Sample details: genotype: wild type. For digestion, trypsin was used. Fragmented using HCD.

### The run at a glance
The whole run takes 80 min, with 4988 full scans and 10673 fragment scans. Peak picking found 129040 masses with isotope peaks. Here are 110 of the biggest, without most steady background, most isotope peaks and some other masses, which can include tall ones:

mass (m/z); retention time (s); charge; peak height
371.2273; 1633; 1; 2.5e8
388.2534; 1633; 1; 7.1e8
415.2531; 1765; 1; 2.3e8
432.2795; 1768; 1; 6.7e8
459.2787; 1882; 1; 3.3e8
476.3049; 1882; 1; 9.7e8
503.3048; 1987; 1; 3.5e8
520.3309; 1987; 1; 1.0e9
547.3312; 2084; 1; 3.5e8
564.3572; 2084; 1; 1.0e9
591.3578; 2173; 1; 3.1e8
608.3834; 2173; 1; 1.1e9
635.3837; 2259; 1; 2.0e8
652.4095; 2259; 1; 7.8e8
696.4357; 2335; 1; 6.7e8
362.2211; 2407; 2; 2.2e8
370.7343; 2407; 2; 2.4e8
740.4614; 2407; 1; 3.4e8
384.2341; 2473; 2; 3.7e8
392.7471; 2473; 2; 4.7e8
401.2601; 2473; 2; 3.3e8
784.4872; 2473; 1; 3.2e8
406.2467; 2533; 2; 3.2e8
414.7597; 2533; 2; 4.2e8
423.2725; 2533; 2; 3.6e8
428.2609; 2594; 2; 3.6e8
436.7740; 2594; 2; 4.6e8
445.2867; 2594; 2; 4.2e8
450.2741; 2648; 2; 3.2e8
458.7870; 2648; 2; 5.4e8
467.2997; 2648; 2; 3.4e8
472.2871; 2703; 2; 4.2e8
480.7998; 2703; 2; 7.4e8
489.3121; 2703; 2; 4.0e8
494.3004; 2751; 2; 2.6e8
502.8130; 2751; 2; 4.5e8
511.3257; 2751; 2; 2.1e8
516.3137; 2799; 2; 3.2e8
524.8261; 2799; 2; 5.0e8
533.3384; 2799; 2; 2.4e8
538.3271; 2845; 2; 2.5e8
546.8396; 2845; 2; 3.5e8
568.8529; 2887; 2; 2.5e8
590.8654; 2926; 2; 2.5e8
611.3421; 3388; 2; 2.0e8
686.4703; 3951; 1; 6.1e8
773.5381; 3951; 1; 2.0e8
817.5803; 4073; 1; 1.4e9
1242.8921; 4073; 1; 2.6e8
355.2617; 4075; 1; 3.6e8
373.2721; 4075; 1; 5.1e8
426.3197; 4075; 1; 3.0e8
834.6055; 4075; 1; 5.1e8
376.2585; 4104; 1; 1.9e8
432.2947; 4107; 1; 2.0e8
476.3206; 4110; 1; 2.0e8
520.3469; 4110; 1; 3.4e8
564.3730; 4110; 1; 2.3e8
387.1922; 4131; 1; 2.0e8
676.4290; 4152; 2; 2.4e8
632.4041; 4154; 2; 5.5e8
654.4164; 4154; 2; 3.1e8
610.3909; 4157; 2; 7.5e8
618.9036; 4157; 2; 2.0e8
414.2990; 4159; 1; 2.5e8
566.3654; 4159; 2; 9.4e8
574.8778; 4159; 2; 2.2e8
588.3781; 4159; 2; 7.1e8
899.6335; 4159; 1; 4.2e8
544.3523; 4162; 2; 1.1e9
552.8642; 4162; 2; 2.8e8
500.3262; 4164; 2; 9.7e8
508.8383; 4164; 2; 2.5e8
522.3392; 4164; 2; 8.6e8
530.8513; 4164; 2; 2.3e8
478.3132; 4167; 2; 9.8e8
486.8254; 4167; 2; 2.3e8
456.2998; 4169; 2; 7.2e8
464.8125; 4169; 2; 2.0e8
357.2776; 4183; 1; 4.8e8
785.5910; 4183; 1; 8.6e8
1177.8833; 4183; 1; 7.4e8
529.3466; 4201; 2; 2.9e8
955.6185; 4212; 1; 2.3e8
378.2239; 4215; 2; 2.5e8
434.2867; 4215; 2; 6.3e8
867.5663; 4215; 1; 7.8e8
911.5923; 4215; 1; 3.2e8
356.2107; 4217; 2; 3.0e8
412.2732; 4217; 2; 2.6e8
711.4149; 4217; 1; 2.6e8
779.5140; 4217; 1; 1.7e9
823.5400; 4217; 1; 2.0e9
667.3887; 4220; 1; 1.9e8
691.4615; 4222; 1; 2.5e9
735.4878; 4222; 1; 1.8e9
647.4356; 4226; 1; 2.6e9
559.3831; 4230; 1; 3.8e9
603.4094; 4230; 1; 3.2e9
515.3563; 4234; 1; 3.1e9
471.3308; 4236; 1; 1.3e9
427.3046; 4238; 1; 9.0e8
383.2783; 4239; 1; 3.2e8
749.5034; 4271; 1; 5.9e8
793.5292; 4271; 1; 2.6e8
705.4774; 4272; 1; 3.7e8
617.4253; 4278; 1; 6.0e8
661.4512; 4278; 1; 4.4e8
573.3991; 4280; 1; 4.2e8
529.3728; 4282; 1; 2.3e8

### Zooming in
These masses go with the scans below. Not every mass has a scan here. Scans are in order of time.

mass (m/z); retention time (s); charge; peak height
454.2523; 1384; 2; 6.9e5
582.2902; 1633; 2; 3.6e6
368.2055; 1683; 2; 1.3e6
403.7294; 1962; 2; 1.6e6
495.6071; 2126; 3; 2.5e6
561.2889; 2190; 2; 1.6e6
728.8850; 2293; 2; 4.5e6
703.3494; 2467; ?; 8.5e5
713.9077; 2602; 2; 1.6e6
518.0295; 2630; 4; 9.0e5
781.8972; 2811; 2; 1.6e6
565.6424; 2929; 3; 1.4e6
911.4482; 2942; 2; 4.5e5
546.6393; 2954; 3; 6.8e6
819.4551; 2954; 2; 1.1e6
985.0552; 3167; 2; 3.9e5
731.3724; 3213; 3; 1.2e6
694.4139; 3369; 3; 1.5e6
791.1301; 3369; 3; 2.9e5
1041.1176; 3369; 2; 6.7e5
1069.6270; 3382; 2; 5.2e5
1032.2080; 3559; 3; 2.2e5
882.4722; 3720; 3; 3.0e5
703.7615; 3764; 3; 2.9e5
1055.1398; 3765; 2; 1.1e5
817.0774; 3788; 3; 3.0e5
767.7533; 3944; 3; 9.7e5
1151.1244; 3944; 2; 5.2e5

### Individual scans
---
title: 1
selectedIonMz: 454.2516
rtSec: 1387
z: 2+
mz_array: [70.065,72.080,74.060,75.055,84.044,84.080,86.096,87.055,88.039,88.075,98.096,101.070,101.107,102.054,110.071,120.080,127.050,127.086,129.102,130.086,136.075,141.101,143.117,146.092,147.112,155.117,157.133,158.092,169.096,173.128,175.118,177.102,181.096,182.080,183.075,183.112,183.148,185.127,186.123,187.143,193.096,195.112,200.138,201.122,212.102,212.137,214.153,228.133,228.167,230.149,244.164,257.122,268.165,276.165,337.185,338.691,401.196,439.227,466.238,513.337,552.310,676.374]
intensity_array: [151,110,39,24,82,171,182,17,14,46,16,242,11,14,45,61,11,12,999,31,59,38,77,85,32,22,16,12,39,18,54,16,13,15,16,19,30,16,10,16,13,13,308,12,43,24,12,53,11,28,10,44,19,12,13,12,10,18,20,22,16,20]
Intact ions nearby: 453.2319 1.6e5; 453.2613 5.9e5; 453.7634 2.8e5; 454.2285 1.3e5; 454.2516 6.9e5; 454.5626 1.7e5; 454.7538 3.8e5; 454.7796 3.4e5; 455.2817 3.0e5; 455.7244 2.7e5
Assigned peaks: 175.12 -> y1, 276.17 -> y2, 439.23 -> y3, 552.31 -> y4, 257.12 -> b2, 158.09 -> y1-NH3, 101.07 -> a1, 72.08 -> V immonium, 74.06 -> T immonium, 84.04 -> Q-NH3 immonium, 86.10 -> L/I immonium, 136.08 -> Y immonium
Candidates:
#1 (+57.02)-AQVIYTR [moderate, 75%]

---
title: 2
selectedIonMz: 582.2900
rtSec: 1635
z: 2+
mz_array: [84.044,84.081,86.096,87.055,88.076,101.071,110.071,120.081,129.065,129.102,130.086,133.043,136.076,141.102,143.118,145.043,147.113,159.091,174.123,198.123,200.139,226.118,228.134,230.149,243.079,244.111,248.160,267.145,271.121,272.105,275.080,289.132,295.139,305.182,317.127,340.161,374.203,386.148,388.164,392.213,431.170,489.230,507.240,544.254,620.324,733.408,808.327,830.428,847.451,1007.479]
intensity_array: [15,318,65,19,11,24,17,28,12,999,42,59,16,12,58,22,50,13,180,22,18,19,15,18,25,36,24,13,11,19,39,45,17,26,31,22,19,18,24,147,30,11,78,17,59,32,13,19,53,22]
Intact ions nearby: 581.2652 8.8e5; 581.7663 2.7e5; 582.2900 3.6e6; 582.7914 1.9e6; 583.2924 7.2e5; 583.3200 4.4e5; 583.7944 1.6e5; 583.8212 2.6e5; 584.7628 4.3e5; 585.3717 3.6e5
Assigned peaks: 147.11 -> y1, 248.16 -> y2, 305.18 -> y3, 392.21 -> y4, 507.24 -> y5, 620.32 -> y6, 733.41 -> y7, 847.45 -> y8, 1007.48 -> y9, 317.13 -> b2, 431.17 -> b3, 544.25 -> b4, 130.09 -> y1-NH3, 230.15 -> y2-H2O, 374.20 -> y4-H2O, 489.23 -> y5-H2O, 830.43 -> y8-NH3, 129.10 -> a1, 289.13 -> a2, 200.14 -> int NL-CO, 228.13 -> int NL, 275.08 -> int C(+57.02)N, 388.16 -> int C(+57.02)NL, 84.08 -> K-NH3 immonium, 86.10 -> L/I immonium, 87.06 -> N immonium, 133.04 -> C(cam) immonium
Candidates:
#1 (+57.02)-VC(+57.02)NLIDSGTK [high, 90%]

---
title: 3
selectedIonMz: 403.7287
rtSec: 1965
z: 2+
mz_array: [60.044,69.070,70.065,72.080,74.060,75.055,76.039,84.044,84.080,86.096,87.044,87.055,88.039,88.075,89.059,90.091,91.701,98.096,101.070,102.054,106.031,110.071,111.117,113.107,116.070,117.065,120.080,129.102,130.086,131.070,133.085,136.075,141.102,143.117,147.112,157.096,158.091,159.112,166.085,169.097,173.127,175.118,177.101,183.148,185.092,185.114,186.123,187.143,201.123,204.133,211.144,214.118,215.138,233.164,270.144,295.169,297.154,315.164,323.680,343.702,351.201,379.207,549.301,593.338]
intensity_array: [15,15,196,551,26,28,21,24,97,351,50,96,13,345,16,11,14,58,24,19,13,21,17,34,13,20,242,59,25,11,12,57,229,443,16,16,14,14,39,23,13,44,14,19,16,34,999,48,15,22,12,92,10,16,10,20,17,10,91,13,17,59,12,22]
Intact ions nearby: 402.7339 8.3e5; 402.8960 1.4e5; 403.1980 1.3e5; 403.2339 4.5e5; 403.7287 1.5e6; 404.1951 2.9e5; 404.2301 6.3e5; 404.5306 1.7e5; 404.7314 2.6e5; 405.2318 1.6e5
Assigned peaks: -
Candidates: no reliable match

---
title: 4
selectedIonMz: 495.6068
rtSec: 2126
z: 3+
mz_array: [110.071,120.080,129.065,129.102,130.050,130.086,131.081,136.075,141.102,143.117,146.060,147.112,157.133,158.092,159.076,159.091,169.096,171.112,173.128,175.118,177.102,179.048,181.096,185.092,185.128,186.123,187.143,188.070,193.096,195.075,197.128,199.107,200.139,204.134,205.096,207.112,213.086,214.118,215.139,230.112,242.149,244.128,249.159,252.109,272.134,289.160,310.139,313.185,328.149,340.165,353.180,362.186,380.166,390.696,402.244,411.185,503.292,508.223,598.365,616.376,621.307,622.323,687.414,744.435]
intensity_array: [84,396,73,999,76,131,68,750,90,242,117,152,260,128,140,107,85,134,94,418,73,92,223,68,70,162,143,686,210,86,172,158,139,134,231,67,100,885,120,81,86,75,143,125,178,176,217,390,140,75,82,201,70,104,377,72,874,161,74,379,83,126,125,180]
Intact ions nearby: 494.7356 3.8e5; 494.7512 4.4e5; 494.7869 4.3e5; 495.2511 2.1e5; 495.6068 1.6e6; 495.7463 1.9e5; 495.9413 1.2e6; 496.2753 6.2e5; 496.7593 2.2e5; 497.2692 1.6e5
Assigned peaks: 175.12 -> y1, 289.16 -> y2, 402.24 -> y3, 503.29 -> y4, 616.38 -> y5, 687.41 -> y6, 744.44 -> y7, 214.12 -> b2, 313.19 -> b3, 158.09 -> y1-NH3, 272.13 -> y2-NH3, 598.37 -> y5-H2O, 622.32 -> b6-H2O, 129.10 -> a1, 186.12 -> a2, 129.07 -> int GA, 131.08 -> int TG-CO, 157.13 -> int AL-CO, 159.08 -> int TG, 171.11 -> int PT-CO, 181.10 -> int PT-H2O, 185.13 -> int AL, 187.14 -> int LT-CO, 197.13 -> int VP, 199.11 -> int PT, 215.14 -> int LT, 230.11 -> int TGA, 242.15 -> int GAL, 310.14 -> int PTE-H2O, 328.15 -> int PTE
Candidates:
#1 (+57.02)-VGVPTETGALTLNR [moderate, 75%]

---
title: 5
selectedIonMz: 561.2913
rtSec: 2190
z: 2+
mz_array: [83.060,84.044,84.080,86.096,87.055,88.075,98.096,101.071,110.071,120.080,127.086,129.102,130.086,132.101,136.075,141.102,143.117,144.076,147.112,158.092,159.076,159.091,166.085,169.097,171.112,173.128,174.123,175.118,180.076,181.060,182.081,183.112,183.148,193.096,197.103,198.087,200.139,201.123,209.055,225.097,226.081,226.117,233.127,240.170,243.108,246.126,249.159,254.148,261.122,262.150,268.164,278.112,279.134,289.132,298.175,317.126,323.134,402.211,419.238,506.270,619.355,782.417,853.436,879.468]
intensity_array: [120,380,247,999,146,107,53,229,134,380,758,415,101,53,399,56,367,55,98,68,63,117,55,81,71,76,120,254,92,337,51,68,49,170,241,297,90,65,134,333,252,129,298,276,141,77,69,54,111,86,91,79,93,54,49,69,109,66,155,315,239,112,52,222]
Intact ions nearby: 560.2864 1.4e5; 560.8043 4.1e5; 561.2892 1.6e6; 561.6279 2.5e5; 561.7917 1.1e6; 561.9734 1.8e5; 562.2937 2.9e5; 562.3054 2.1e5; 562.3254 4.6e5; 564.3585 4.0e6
Assigned peaks: 175.12 -> y1, 419.24 -> y3, 506.27 -> y4, 619.36 -> y5, 782.42 -> y6, 879.47 -> y7, 243.11 -> b2, 158.09 -> y1-NH3, 402.21 -> y3-NH3, 225.10 -> b2-H2O, 226.08 -> b2-NH3, 323.13 -> b3-NH3, 101.07 -> a1, 298.18 -> int LSP, 84.04 -> Q-NH3 immonium, 86.10 -> L/I immonium, 87.06 -> N immonium, 120.08 -> F immonium, 136.08 -> Y immonium
Candidates:
#1 QNPYLSPFR [very high, 99%]

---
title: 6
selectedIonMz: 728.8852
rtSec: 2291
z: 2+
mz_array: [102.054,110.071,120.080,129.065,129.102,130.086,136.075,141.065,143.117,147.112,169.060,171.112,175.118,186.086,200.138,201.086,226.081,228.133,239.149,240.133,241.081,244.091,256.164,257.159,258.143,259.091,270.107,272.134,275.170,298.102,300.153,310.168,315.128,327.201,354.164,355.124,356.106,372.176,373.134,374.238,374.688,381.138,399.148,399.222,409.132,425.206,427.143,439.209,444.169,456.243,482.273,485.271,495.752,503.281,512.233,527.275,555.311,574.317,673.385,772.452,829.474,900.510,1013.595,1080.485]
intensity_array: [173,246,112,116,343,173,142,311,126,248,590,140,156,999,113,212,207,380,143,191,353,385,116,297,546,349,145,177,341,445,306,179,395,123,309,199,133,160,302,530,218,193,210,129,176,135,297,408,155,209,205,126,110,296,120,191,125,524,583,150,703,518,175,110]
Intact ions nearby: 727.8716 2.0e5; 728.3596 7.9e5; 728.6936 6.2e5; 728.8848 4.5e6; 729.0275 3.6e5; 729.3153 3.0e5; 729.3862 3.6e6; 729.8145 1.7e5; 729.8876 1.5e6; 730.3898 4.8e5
Assigned peaks: 147.11 -> y1, 275.17 -> y2, 374.24 -> y3, 503.28 -> y4, 574.32 -> y5, 673.39 -> y6, 772.45 -> y7, 829.47 -> y8, 900.51 -> y9, 1013.60 -> y10, 186.09 -> b2, 315.13 -> b3, 444.17 -> b4, 129.10 -> y1-H2O, 130.09 -> y1-NH3, 257.16 -> y2-H2O, 258.14 -> y2-NH3, 485.27 -> y4-H2O, 169.06 -> b2-NH3, 298.10 -> b3-NH3, 427.14 -> b4-NH3, 129.07 -> int AG, 143.12 -> int VA-CO, 171.11 -> int VA, 200.14 -> int VQ-CO, 201.09 -> int AE, 226.08 -> int NE-H2O, 228.13 -> int VQ, 241.08 -> int EE-H2O, 244.09 -> int NE, 256.16 -> int GVV, 259.09 -> int EE, 300.15 -> int VAE, 327.20 -> int AGVV, 354.16 -> int EEL-H2O, 355.12 -> int NEE-H2O, 372.18 -> int EEL, 373.13 -> int NEE, 399.22 -> int VVAE, 102.05 -> E immonium
Candidates:
#1 ANEELAGVVAEVQK [very high, 99%]

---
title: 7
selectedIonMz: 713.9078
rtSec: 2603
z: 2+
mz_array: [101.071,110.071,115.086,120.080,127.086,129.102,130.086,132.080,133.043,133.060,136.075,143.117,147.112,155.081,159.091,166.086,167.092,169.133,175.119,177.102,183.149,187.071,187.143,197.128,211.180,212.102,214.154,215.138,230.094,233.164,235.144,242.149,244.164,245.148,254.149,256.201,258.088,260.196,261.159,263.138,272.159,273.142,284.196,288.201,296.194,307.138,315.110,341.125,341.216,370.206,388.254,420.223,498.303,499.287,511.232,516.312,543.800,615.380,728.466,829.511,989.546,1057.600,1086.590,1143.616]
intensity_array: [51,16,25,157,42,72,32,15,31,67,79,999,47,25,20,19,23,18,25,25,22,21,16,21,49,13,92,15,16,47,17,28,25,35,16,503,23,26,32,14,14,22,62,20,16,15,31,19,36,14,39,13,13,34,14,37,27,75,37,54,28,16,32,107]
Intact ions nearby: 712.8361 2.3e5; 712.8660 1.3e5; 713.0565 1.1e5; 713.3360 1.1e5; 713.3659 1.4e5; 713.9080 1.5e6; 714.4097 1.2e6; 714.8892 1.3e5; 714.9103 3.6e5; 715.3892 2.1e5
Assigned peaks: 147.11 -> y1, 260.20 -> y2, 388.25 -> y4, 516.31 -> y5, 615.38 -> y6, 728.47 -> y7, 829.51 -> y8, 989.55 -> y9, 1086.59 -> y10, 543.80 -> y10²⁺, 1143.62 -> y11, 284.20 -> b2, 341.22 -> b3, 129.10 -> y1-H2O, 130.09 -> y1-NH3, 499.29 -> y5-NH3, 143.12 -> a1, 256.20 -> a2, 127.09 -> int GP-CO, 155.08 -> int GP, 187.14 -> int TI-CO, 197.13 -> int TI-H2O, 215.14 -> int TI, 230.09 -> int PC(+57.02)-CO, 242.15 -> int GAL, 258.09 -> int PC(+57.02), 315.11 -> int GPC(+57.02), 370.21 -> int QGAL, 101.07 -> Q immonium, 133.04 -> C(cam) immonium
Candidates:
#1 (+57.02)-ILGPC(+57.02)TIVQGALK [very low, 35%]
#2 (+57.02)-ILGPC(+57.02)TLVQGALK [very low, 35%]

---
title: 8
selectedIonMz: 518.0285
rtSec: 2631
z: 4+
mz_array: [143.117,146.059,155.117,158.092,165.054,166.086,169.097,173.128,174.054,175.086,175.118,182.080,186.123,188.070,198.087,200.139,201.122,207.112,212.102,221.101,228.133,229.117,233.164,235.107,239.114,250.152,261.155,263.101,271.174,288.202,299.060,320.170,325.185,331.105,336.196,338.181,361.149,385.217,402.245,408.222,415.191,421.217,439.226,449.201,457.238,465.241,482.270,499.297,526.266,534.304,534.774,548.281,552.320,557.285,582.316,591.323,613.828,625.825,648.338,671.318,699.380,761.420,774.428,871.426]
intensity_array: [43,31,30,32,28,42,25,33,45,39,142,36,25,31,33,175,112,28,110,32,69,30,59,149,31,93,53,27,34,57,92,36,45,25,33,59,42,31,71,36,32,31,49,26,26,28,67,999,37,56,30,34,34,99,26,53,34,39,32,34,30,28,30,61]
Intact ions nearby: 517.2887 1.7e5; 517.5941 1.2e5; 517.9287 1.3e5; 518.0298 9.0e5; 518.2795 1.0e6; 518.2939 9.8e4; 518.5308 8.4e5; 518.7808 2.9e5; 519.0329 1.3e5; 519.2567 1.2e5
Assigned peaks: 175.12 -> y1, 288.20 -> y2, 402.25 -> y3, 499.30 -> y4, 250.15 -> y4²⁺, 201.12 -> b2, 338.18 -> b3, 439.23 -> b4, 699.38 -> b6, 871.43 -> b8, 557.29 -> b9²⁺, 613.83 -> b10²⁺, 158.09 -> y1-NH3, 271.17 -> y2-NH3, 385.22 -> y3-NH3, 482.27 -> y4-NH3, 591.32 -> y9-NH3²⁺, 648.34 -> y10-H2O²⁺, 320.17 -> b3-H2O, 421.22 -> b4-H2O, 534.30 -> b5-H2O, 173.13 -> a2, 200.14 -> int NL-CO, 212.10 -> int PN, 221.10 -> int HT-H2O, 228.13 -> int NL, 239.11 -> int HT, 325.19 -> int IPN
Candidates:
#1 SLHTLFGDK(+114.03)LC(+57.02)AIPNLR [high, 90%]

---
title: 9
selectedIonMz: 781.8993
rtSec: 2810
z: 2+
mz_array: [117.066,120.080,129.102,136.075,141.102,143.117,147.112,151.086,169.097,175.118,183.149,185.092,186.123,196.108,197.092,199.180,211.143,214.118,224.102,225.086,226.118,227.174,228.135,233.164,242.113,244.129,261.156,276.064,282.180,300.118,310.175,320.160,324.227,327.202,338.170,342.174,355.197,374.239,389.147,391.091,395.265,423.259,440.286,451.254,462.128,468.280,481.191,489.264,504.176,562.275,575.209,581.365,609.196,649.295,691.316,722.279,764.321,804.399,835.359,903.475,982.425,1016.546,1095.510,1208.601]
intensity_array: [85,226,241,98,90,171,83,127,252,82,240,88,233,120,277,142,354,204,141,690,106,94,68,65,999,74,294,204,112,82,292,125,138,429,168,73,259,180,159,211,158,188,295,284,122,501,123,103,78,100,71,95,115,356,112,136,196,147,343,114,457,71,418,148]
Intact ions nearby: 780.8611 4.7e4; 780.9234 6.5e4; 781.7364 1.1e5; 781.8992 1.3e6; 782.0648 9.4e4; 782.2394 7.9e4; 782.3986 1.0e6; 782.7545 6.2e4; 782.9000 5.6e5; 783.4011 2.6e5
Assigned peaks: 147.11 -> y1, 261.16 -> y2, 374.24 -> y3, 489.26 -> y4, 649.30 -> y5, 764.32 -> y6, 835.36 -> y7, 982.43 -> y8, 1095.51 -> y9, 1208.60 -> y10, 242.11 -> b2, 355.20 -> b3, 468.28 -> b4, 581.37 -> b5, 129.10 -> y1-H2O, 244.13 -> y2-NH3, 224.10 -> b2-H2O, 117.07 -> a1, 214.12 -> a2, 327.20 -> a3, 440.29 -> a4, 183.15 -> int PL-CO, 199.18 -> int LI-CO, 211.14 -> int PL, 227.17 -> int LI, 228.14 -> int LN, 276.06 -> int DC(+57.02), 324.23 -> int PLI, 389.15 -> int C(+57.02)DL, 391.09 -> int DC(+57.02)D, 462.13 -> int ADC(+57.02)D, 504.18 -> int DC(+57.02)DL, 120.08 -> F immonium
Candidates:
#1 (+57.02)-SPLIIFADC(+57.02)DLNK [moderate, 70%]

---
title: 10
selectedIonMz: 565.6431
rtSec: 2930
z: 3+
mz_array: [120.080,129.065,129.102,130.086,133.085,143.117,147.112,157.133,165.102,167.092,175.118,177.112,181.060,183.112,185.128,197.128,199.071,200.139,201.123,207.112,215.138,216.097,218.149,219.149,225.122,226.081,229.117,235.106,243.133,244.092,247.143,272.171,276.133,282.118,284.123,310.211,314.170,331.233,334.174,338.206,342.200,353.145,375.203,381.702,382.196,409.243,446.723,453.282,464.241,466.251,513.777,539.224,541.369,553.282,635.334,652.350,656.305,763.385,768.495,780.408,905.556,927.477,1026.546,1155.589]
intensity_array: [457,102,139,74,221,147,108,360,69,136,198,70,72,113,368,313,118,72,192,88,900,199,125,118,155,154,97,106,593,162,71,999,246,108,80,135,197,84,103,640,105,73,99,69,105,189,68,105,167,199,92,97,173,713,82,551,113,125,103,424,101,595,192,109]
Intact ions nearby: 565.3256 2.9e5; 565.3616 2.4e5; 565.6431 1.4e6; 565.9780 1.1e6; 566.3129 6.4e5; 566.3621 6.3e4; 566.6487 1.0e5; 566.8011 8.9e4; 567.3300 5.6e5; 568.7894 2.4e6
Assigned peaks: 175.12 -> y1, 272.17 -> y2, 466.25 -> y3, 553.28 -> y4, 652.35 -> y5, 780.41 -> y6, 927.48 -> y7, 464.24 -> y7²⁺, 1026.55 -> y8, 513.78 -> y8²⁺, 1155.59 -> y9, 243.13 -> b2, 763.39 -> y6-NH3, 381.70 -> y6-H2O²⁺, 382.20 -> y6-NH3²⁺, 225.12 -> b2-H2O, 338.21 -> b3-H2O, 409.24 -> b4-H2O, 215.14 -> a2, 157.13 -> int LA-CO, 185.13 -> int LA, 201.12 -> int EV-CO, 219.15 -> int VF-CO, 229.12 -> int EV, 247.14 -> int VF, 276.13 -> int FQ, 282.12 -> int SH(+57.02), 314.17 -> int ALE, 342.20 -> int LEV, 375.20 -> int VFQ, 120.08 -> F immonium
Candidates:
#1 ELLALEVFQVSH(+57.02)PR [moderate, 75%]

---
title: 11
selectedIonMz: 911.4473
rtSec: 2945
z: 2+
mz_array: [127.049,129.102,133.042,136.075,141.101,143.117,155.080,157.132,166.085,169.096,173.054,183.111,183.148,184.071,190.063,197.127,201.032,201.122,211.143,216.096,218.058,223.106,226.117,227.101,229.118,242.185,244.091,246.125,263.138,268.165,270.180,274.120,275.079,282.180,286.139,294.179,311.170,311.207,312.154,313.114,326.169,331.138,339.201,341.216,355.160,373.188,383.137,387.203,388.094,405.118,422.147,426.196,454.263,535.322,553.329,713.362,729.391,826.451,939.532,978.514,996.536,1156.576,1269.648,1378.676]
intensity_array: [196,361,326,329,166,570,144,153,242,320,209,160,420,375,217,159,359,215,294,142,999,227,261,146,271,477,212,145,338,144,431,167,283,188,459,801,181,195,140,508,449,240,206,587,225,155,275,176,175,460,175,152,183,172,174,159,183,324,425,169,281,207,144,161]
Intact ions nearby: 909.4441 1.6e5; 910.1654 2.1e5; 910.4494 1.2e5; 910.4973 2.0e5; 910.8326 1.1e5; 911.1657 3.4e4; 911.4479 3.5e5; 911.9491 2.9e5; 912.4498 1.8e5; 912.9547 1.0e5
Assigned peaks: 166.09 -> y1, 223.11 -> y2, 383.14 -> y3, 1378.68 -> y12, 229.12 -> b2, 286.14 -> b3, 996.54 -> b10, 1156.58 -> b11, 1269.65 -> b12, 422.15 -> y4-H2O, 426.20 -> b5-H2O, 978.51 -> b10-H2O, 201.12 -> a2, 133.04 -> C(cam) immonium
Candidates:
#1 IDGASPLDKVC(+57.02)LIGC(+57.02)GF [very high, 99%]

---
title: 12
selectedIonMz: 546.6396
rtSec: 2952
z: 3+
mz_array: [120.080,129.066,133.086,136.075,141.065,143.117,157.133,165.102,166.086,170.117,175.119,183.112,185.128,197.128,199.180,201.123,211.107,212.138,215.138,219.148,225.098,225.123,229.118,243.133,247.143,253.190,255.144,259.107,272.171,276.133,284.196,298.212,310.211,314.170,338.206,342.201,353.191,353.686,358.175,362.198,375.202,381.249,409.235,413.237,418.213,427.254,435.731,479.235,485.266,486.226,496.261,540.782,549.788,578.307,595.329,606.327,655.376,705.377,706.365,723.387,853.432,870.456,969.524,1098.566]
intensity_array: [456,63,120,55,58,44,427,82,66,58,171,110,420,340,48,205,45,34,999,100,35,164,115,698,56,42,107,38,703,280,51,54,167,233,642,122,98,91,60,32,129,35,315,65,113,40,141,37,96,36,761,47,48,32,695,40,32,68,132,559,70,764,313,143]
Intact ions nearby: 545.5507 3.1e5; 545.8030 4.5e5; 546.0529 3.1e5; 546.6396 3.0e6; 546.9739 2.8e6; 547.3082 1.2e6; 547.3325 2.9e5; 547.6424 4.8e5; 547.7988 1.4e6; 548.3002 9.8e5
Assigned peaks: 175.12 -> y1, 272.17 -> y2, 496.26 -> y4, 595.33 -> y5, 723.39 -> y6, 362.20 -> y6²⁺, 870.46 -> y7, 435.73 -> y7²⁺, 969.52 -> y8, 485.27 -> y8²⁺, 1098.57 -> y9, 549.79 -> y9²⁺, 606.33 -> y10²⁺, 243.13 -> b2, 427.25 -> b4, 255.14 -> y2-NH3, 479.24 -> y4-NH3, 578.31 -> y5-NH3, 705.38 -> y6-H2O, 706.37 -> y6-NH3, 353.19 -> y6-H2O²⁺, 353.69 -> y6-NH3²⁺, 853.43 -> y7-NH3, 540.78 -> y9-H2O²⁺, 225.12 -> b2-H2O, 338.21 -> b3-H2O, 215.14 -> a2, 157.13 -> int LA-CO, 185.13 -> int LA, 201.12 -> int EV-CO, 211.11 -> int EV-H2O, 219.15 -> int VF-CO, 225.10 -> int SH, 229.12 -> int EV, 247.14 -> int VF, 276.13 -> int FQ, 298.21 -> int LLA, 314.17 -> int ALE, 342.20 -> int LEV, 375.20 -> int VFQ, 413.24 -> int ALEV, 120.08 -> F immonium
Candidates:
#1 ELLALEVFQVSHPR [very high, 99%]

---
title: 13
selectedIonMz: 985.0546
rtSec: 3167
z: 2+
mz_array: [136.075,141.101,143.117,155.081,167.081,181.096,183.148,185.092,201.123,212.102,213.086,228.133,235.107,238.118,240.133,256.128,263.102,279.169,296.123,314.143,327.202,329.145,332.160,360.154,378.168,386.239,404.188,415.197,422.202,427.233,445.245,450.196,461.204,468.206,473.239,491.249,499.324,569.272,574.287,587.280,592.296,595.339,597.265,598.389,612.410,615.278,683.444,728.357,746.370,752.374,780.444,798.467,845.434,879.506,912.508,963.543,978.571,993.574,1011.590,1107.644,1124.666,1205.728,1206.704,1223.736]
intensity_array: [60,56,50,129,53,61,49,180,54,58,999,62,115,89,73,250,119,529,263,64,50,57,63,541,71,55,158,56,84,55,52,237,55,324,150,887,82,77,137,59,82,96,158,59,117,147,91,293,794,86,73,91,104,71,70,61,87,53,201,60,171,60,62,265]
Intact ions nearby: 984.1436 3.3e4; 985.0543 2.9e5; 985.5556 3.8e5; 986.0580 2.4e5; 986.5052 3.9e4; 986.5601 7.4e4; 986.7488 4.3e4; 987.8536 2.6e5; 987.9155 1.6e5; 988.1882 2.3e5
Assigned peaks: 279.17 -> y2, 491.25 -> y4, 592.30 -> y5, 746.37 -> y7, 845.43 -> y8, 386.24 -> b4, 499.32 -> b5, 612.41 -> b6, 683.44 -> b7, 798.47 -> b8, 912.51 -> b9, 1011.59 -> b10, 1124.67 -> b11, 1223.74 -> b12, 473.24 -> y4-H2O, 574.29 -> y5-H2O, 728.36 -> y7-H2O, 993.57 -> b10-H2O, 1107.64 -> b11-NH3, 1205.73 -> b12-H2O, 1206.70 -> b12-NH3, 155.08 -> int PG, 185.09 -> int PD-CO, 201.12 -> int TV, 213.09 -> int PD, 235.11 -> int DF-CO, 238.12 -> int PGT-H2O, 256.13 -> int PGT, 263.10 -> int DF, 327.20 -> int NVI, 329.15 -> int DNV, 360.15 -> int PDF, 461.20 -> int TPDF, 468.21 -> int PGTPD, 615.28 -> int PGTPDF
Candidates:
#1 KGTVLLADNVIVPGTPDFL [very high, 99%]

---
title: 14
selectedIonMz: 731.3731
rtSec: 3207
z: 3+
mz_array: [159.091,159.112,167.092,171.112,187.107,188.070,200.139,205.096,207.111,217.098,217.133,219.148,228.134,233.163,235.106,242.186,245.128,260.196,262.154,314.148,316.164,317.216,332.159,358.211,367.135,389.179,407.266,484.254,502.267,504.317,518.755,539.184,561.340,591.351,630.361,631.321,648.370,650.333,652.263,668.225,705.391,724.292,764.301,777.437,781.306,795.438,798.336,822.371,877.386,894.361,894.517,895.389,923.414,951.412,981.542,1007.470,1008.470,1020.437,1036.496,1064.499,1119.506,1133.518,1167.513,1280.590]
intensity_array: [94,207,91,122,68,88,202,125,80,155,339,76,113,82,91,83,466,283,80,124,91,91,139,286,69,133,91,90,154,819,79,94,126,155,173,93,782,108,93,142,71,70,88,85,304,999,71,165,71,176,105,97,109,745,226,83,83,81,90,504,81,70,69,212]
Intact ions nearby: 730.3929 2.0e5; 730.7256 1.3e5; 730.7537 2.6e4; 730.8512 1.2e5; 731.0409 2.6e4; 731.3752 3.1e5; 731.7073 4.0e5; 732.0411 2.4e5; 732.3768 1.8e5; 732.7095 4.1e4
Assigned peaks: 260.20 -> y2, 407.27 -> y3, 504.32 -> y4, 591.35 -> y5, 648.37 -> y6, 795.44 -> y7, 981.54 -> y9, 228.13 -> b2, 822.37 -> b8, 951.41 -> b9, 1064.50 -> b10, 242.19 -> y2-H2O, 630.36 -> y6-H2O, 1280.59 -> b12-H2O, 200.14 -> a2, 923.41 -> a9, 159.11 -> int SV-CO, 171.11 -> int IG, 187.11 -> int SV, 205.10 -> int FG, 207.11 -> int FS-CO, 217.10 -> int FS-H2O, 217.13 -> int PF-CO, 235.11 -> int FS, 245.13 -> int PF, 314.15 -> int SPF-H2O, 332.16 -> int SPF, 358.21 -> int PFL, 367.14 -> int GDHG, 389.18 -> int FGSP
Candidates:
#1 (+57.02)-AVIGDHGDEIFSVFGSPFLK [low, 40%]
#2 AVIGDH(+57.02)GDEIFSVFGSPFLK [very low, 30%]

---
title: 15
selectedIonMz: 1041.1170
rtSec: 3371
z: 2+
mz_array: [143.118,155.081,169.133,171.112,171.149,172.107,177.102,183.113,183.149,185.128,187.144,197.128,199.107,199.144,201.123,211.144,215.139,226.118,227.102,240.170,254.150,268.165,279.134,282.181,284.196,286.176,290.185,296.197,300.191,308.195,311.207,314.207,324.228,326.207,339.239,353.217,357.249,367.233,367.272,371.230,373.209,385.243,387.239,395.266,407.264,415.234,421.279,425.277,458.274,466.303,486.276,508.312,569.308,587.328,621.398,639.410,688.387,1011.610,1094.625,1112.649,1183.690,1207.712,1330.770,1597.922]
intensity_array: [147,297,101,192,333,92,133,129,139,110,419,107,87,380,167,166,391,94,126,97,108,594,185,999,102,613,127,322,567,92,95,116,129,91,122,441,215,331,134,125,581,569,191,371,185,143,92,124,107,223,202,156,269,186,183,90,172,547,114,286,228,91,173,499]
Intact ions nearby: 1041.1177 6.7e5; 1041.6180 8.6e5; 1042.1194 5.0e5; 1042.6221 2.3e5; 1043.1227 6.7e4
Assigned peaks: 373.21 -> y3, 688.39 -> y6, 1011.61 -> y9, 1112.65 -> y10, 1183.69 -> y11, 1330.77 -> y12, 1597.92 -> y15, 199.14 -> b2, 300.19 -> b3, 282.18 -> b3-H2O, 395.27 -> b4-H2O, 466.30 -> b5-H2O, 171.15 -> a2, 226.12 -> int APG, 268.17 -> int PGL, 286.18 -> int TIA, 296.20 -> int VTI-H2O, 314.21 -> int VTI, 324.23 -> int PLL, 385.24 -> int VTIA, 415.23 -> int PGLF, 425.28 -> int TPLL, 639.41 -> int PLLTTL
Candidates:
#1 VVTIAPGLFATPLLTTLPEK [very high, 99%]

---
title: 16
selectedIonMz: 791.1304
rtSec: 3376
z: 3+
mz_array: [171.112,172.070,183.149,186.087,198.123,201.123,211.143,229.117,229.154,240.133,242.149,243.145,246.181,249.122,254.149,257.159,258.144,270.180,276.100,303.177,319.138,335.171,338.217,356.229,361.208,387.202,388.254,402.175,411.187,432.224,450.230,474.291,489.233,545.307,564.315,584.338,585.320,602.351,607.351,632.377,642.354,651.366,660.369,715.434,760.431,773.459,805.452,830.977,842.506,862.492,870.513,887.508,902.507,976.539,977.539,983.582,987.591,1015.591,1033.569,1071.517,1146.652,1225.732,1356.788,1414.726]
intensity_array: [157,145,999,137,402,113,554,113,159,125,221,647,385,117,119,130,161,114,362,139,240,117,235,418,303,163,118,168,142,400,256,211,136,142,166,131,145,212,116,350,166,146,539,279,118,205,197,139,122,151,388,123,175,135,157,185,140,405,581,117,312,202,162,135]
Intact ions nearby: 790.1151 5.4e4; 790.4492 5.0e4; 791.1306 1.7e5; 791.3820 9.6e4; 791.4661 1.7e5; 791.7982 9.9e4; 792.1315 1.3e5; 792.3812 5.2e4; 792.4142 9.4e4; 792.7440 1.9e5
Assigned peaks: 246.18 -> y2, 361.21 -> y3, 474.29 -> y4, 602.35 -> y5, 715.43 -> y6, 862.49 -> y7, 976.54 -> y8, 1033.57 -> y9, 1146.65 -> y10, 1356.79 -> y12, 243.15 -> b2, 356.23 -> b3, 607.35 -> b6, 805.45 -> b8, 902.51 -> b9, 1015.59 -> b10, 1225.73 -> b12, 229.15 -> y2-NH3, 584.34 -> y5-H2O, 585.32 -> y5-NH3, 338.22 -> b3-H2O, 987.59 -> a10, 319.14 -> int GNF, 432.22 -> int IGNF, 450.23 -> int PPGPT, 977.54 -> y8 13C
Candidates:
#1 (+57.02)-GKLPPGPTPLPIIGNFLQIDVK [moderate, 70%]

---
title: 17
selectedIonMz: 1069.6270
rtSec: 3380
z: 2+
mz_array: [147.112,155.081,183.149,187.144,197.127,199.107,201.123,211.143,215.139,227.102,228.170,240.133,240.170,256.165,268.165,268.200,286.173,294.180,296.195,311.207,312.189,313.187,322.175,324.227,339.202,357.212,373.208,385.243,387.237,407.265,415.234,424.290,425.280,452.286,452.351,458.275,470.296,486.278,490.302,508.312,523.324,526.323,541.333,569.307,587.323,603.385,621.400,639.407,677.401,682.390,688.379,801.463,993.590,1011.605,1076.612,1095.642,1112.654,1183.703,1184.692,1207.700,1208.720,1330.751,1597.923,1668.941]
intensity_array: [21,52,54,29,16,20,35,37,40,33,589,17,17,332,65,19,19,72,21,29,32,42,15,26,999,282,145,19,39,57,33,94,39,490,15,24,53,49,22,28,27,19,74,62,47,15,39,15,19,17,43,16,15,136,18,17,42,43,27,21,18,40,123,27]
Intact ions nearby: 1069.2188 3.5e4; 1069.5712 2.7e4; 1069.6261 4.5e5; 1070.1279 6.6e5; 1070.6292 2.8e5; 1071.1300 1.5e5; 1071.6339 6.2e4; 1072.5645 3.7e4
Compared with scan 15, this peptide measures about 57.02 Da heavier. Recurring here: scan 15's y3, y6, y9, y10, y11, y12 and y15. Shifted by that mass: that scan's b2 to 256.17, b3 to 357.21.
Assigned peaks: 147.11 -> y1, 373.21 -> y3, 688.38 -> y6, 801.46 -> y7, 1011.61 -> y9, 1112.65 -> y10, 1183.70 -> y11, 1330.75 -> y12, 1597.92 -> y15, 1668.94 -> y16, 256.17 -> b2, 357.21 -> b3, 470.30 -> b4, 541.33 -> b5, 993.59 -> y9-H2O, 1095.64 -> y10-NH3, 339.20 -> b3-H2O, 452.29 -> b4-H2O, 523.32 -> b5-H2O, 677.40 -> b7-H2O, 228.17 -> a2, 155.08 -> int PG, 183.15 -> int PL-CO, 187.14 -> int TI-CO, 197.13 -> int TI-H2O, 199.11 -> int TP, 201.12 -> int VT, 211.14 -> int PL, 215.14 -> int TI, 227.10 -> int PE, 268.17 -> int PGL, 286.17 -> int TIA, 294.18 -> int TPL-H2O, 312.19 -> int TPL, 324.23 -> int PLL, 385.24 -> int VTIA, 415.23 -> int PGLF, 526.32 -> int PLLTT, 639.41 -> int PLLTTL
Candidates:
#1 (+57.02)-VVTIAPGLFATPLLTTLPEK [moderate, 75%]

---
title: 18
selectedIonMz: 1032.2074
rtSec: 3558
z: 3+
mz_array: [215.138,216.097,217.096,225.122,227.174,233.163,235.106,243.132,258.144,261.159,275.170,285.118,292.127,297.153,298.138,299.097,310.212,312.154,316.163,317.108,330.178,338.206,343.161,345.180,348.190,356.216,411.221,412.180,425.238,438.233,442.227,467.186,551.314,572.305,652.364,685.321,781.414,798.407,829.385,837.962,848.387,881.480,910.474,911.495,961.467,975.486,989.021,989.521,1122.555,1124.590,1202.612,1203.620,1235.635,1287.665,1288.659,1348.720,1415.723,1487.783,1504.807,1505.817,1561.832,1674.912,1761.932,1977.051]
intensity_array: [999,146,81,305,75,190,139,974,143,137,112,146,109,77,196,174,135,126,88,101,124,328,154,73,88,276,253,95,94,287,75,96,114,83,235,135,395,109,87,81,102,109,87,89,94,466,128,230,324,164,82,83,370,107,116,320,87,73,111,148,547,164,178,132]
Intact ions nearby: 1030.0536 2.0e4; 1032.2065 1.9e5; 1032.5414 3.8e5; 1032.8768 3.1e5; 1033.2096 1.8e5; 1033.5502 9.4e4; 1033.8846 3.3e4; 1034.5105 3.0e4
Assigned peaks: 275.17 -> y2, 438.23 -> y3, 551.31 -> y4, 652.36 -> y5, 781.41 -> y6, 975.49 -> y7, 1122.56 -> y8, 1235.64 -> y9, 1348.72 -> y10, 1504.81 -> y12, 1561.83 -> y13, 1674.91 -> y14, 837.96 -> y14²⁺, 1761.93 -> y15, 881.48 -> y15²⁺, 1977.05 -> y17, 989.02 -> y17²⁺, 1203.62 -> y21²⁺, 243.13 -> b2, 356.22 -> b3, 258.14 -> y2-NH3, 1487.78 -> y12-NH3, 1287.67 -> y23-H2O²⁺, 225.12 -> b2-H2O, 338.21 -> b3-H2O, 572.31 -> b5-H2O, 215.14 -> a2, 216.10 -> int SQ, 217.10 -> int FS-H2O, 227.17 -> int LL, 233.16 -> int LF-CO, 235.11 -> int FS, 261.16 -> int LF, 292.13 -> int YQ, 299.10 -> int DNS-H2O, 317.11 -> int DNS, 330.18 -> int LFS-H2O, 348.19 -> int LFS, 989.52 -> y17²⁺ 13C, 1505.82 -> y12 13C
Candidates:
#1 ELLFSVDNSISQSIGGVILFH(+57.02)ETLYQK [low, 60%]
#2 ELLFSVDNSISQSIGGVILFHE(+57.02)TLYQK [very low, 10%]

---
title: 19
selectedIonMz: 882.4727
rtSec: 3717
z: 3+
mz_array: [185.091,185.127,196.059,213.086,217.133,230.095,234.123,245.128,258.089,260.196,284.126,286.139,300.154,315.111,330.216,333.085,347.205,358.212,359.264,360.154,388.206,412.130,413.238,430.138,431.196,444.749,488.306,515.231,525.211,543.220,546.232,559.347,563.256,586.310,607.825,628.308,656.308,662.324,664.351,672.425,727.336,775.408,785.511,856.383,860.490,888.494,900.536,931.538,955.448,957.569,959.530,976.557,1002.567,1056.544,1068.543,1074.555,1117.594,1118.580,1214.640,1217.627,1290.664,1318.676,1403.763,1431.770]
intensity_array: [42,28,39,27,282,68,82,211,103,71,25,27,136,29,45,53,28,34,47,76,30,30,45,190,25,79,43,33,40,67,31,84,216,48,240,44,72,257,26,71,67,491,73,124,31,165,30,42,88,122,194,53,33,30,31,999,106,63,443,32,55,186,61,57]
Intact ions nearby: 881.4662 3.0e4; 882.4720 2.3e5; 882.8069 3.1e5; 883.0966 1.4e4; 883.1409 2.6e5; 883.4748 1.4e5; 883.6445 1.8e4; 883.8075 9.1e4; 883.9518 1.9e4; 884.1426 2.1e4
Assigned peaks: 260.20 -> y2, 359.26 -> y3, 488.31 -> y4, 559.35 -> y5, 672.43 -> y6, 785.51 -> y7, 900.54 -> y8, 957.57 -> y9, 1117.59 -> y10, 1214.64 -> y11, 607.83 -> y11²⁺, 563.26 -> b4, 662.32 -> b5, 775.41 -> b6, 388.21 -> b6²⁺, 888.49 -> b7, 444.75 -> b7²⁺, 959.53 -> b8, 1074.56 -> b9, 586.31 -> b10²⁺, 1318.68 -> b11, 1431.77 -> b12, 546.23 -> b4-NH3, 1056.54 -> b9-H2O, 931.54 -> a8, 1403.76 -> a12, 185.09 -> int DP-CO, 185.13 -> int LA, 213.09 -> int DP, 217.13 -> int PF-CO, 230.10 -> int PC(+57.02)-CO, 245.13 -> int PF, 258.09 -> int PC(+57.02), 284.13 -> int ADP, 286.14 -> int GDL, 300.15 -> int LAD, 315.11 -> int PC(+57.02)G, 333.09 -> int C(+57.02)GD, 358.21 -> int PFI, 360.15 -> int DPF, 413.24 -> int ILAD, 430.14 -> int PC(+57.02)GD, 543.22 -> int PC(+57.02)GDL, 656.31 -> int PC(+57.02)GDLL
Candidates:
#1 (+57.02)-SRFDVILADPFIPC(+57.02)GDLLAEVLK [moderate, 70%]

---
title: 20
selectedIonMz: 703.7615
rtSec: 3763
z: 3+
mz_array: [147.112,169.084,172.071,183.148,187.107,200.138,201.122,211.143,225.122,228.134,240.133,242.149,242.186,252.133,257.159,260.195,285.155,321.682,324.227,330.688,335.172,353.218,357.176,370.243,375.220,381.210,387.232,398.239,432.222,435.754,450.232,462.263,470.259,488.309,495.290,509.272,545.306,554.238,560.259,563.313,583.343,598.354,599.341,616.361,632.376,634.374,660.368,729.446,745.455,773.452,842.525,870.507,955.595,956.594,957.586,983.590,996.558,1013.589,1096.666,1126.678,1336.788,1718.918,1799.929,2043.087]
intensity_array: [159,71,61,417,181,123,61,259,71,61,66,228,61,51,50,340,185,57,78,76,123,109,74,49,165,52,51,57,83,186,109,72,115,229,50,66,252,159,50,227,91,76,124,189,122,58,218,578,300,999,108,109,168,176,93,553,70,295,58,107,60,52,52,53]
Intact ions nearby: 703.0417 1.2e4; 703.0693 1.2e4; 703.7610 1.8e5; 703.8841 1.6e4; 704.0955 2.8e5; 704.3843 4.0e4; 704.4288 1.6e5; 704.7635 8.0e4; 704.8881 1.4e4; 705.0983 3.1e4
Assigned peaks: 147.11 -> y1, 260.20 -> y2, 375.22 -> y3, 488.31 -> y4, 616.36 -> y5, 729.45 -> y6, 842.53 -> y7, 1013.59 -> y9, 1126.68 -> y10, 1336.79 -> y12, 211.14 -> b2, 462.26 -> b5, 563.31 -> b6, 660.37 -> b7, 773.45 -> b8, 870.51 -> b9, 983.59 -> b10, 1096.67 -> b11, 242.19 -> y2-H2O, 598.35 -> y5-H2O, 599.34 -> y5-NH3, 996.56 -> y9-NH3, 545.31 -> b6-H2O, 183.15 -> a2, 632.38 -> a7, 745.46 -> a8, 955.60 -> a10, 172.07 -> int GN, 200.14 -> int NI-CO, 228.13 -> int NI, 242.15 -> int LQ, 252.13 -> int PPG, 285.16 -> int IGN, 324.23 -> int LPI, 357.18 -> int QLD, 398.24 -> int IIGN, 450.23 -> int PPGPT, 470.26 -> int LQLD, 495.29 -> int PIIGN, 956.59 -> a10 13C
Candidates:
#1 LPPGPTPLPIIGNILQLDLK [high, 90%]
#2 PLPGPTPLPIIGNILQLDLK [very low, 10%]

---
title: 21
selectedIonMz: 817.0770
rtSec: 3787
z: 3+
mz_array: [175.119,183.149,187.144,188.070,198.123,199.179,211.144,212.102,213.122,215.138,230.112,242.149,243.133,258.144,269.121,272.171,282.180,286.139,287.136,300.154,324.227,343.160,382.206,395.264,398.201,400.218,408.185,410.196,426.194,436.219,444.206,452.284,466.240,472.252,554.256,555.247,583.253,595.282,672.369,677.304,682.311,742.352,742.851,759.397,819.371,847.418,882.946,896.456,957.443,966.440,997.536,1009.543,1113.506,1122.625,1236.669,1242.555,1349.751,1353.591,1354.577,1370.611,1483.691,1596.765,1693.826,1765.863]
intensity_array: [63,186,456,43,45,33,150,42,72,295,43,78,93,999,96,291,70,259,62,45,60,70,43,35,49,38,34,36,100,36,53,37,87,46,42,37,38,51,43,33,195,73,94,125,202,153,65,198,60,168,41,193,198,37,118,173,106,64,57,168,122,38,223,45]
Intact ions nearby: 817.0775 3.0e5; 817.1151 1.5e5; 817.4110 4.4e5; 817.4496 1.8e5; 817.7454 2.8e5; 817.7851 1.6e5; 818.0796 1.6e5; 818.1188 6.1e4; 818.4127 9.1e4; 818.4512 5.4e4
Assigned peaks: 175.12 -> y1, 466.24 -> y3, 595.28 -> y4, 682.31 -> y5, 819.37 -> y6, 966.44 -> y7, 1113.51 -> y8, 1242.56 -> y9, 1370.61 -> y10, 1483.69 -> y11, 742.35 -> y11²⁺, 1596.77 -> y12, 1693.83 -> y13, 847.42 -> y13²⁺, 286.14 -> b2, 343.16 -> b3, 444.21 -> b4, 1353.59 -> y10-NH3, 426.19 -> b4-H2O, 554.26 -> b5-H2O, 258.14 -> a2, 183.15 -> int PI-CO, 211.14 -> int PI, 212.10 -> int TQ-H2O, 230.11 -> int TQ, 242.15 -> int QL, 282.18 -> int LAP, 287.14 -> int GTQ, 324.23 -> int PII, 395.26 -> int LAPI, 400.22 -> int LGTQ, 452.28 -> int PIIQ, 742.85 -> y11²⁺ 13C
Candidates:
#1 (+57.02)-DLGTQLAPIIQEFFHSEQYR [moderate, 70%]

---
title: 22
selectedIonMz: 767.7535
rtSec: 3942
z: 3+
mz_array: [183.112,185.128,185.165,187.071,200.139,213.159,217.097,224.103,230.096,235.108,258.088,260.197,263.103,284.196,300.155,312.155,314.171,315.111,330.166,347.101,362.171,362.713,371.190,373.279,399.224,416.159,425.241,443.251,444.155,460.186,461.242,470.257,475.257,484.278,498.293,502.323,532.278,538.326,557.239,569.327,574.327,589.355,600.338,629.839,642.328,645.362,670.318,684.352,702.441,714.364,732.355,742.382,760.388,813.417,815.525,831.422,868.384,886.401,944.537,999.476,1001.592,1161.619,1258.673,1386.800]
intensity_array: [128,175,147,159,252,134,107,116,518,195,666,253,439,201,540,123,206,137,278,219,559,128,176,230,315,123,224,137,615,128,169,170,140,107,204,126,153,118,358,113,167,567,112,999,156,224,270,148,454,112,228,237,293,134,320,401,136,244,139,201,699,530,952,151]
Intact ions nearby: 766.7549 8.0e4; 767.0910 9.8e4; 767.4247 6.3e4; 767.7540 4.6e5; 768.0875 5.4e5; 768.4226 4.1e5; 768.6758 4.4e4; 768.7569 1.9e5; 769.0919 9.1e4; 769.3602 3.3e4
Assigned peaks: 260.20 -> y2, 373.28 -> y3, 502.32 -> y4, 589.36 -> y5, 702.44 -> y6, 815.53 -> y7, 1001.59 -> y9, 1161.62 -> y10, 1258.67 -> y11, 629.84 -> y11²⁺, 263.10 -> b2, 362.17 -> b3, 461.24 -> b4, 574.33 -> b5, 645.36 -> b6, 760.39 -> b7, 831.42 -> b8, 742.38 -> b7-H2O, 813.42 -> b8-H2O, 235.11 -> a2, 185.13 -> int LA, 185.17 -> int VL-CO, 187.07 -> int AD, 213.16 -> int VL, 284.20 -> int VLA, 300.16 -> int LAD, 312.16 -> int LSE-H2O, 314.17 -> int DVV, 315.11 -> int PC(+57.02)G, 330.17 -> int LSE, 347.10 -> int C(+57.02)GE, 371.19 -> int LADA, 399.22 -> int VLAD, 443.25 -> int ELLS, 444.16 -> int PC(+57.02)GE, 460.19 -> int C(+57.02)GEL, 557.24 -> int PC(+57.02)GEL
Candidates:
#1 FDVVLADALVPC(+57.02)GELLSELLK [very high, 99%]

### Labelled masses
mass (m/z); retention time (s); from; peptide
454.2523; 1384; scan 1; (+57.02)-AQVIYTR (uncertain)
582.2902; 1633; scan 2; (+57.02)-VC(+57.02)NLIDSGTK
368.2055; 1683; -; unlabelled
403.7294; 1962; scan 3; unlabelled
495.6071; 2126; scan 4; (+57.02)-VGVPTETGALTLNR (uncertain)
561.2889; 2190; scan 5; QNPYLSPFR
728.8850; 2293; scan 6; ANEELAGVVAEVQK
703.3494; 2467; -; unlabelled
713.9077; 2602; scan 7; (+57.02)-ILGPC(+57.02)TIVQGALK (only a guess)
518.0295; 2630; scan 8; SLHTLFGDK(+114.03)LC(+57.02)AIPNLR
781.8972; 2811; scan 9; (+57.02)-SPLIIFADC(+57.02)DLNK (uncertain)
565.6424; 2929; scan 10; ELLALEVFQVSH(+57.02)PR (uncertain)
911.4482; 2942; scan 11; IDGASPLDKVC(+57.02)LIGC(+57.02)GF
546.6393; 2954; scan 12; ELLALEVFQVSHPR
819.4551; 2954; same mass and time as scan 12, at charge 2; ELLALEVFQVSHPR
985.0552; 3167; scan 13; KGTVLLADNVIVPGTPDFL
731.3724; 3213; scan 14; (+57.02)-AVIGDHGDEIFSVFGSPFLK (only a guess)
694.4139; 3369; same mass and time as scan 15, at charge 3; VVTIAPGLFATPLLTTLPEK
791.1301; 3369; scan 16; (+57.02)-GKLPPGPTPLPIIGNFLQIDVK (uncertain)
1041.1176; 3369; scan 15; VVTIAPGLFATPLLTTLPEK
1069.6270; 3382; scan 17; (+57.02)-VVTIAPGLFATPLLTTLPEK (uncertain)
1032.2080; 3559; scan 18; ELLFSVDNSISQSIGGVILFH(+57.02)ETLYQK (uncertain)
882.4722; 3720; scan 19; (+57.02)-SRFDVILADPFIPC(+57.02)GDLLAEVLK (uncertain)
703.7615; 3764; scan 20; LPPGPTPLPIIGNILQLDLK
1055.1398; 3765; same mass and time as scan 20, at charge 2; LPPGPTPLPIIGNILQLDLK
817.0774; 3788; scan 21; (+57.02)-DLGTQLAPIIQEFFHSEQYR (uncertain)
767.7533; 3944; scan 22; FDVVLADALVPC(+57.02)GELLSELLK
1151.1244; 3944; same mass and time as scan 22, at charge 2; FDVVLADALVPC(+57.02)GELLSELLK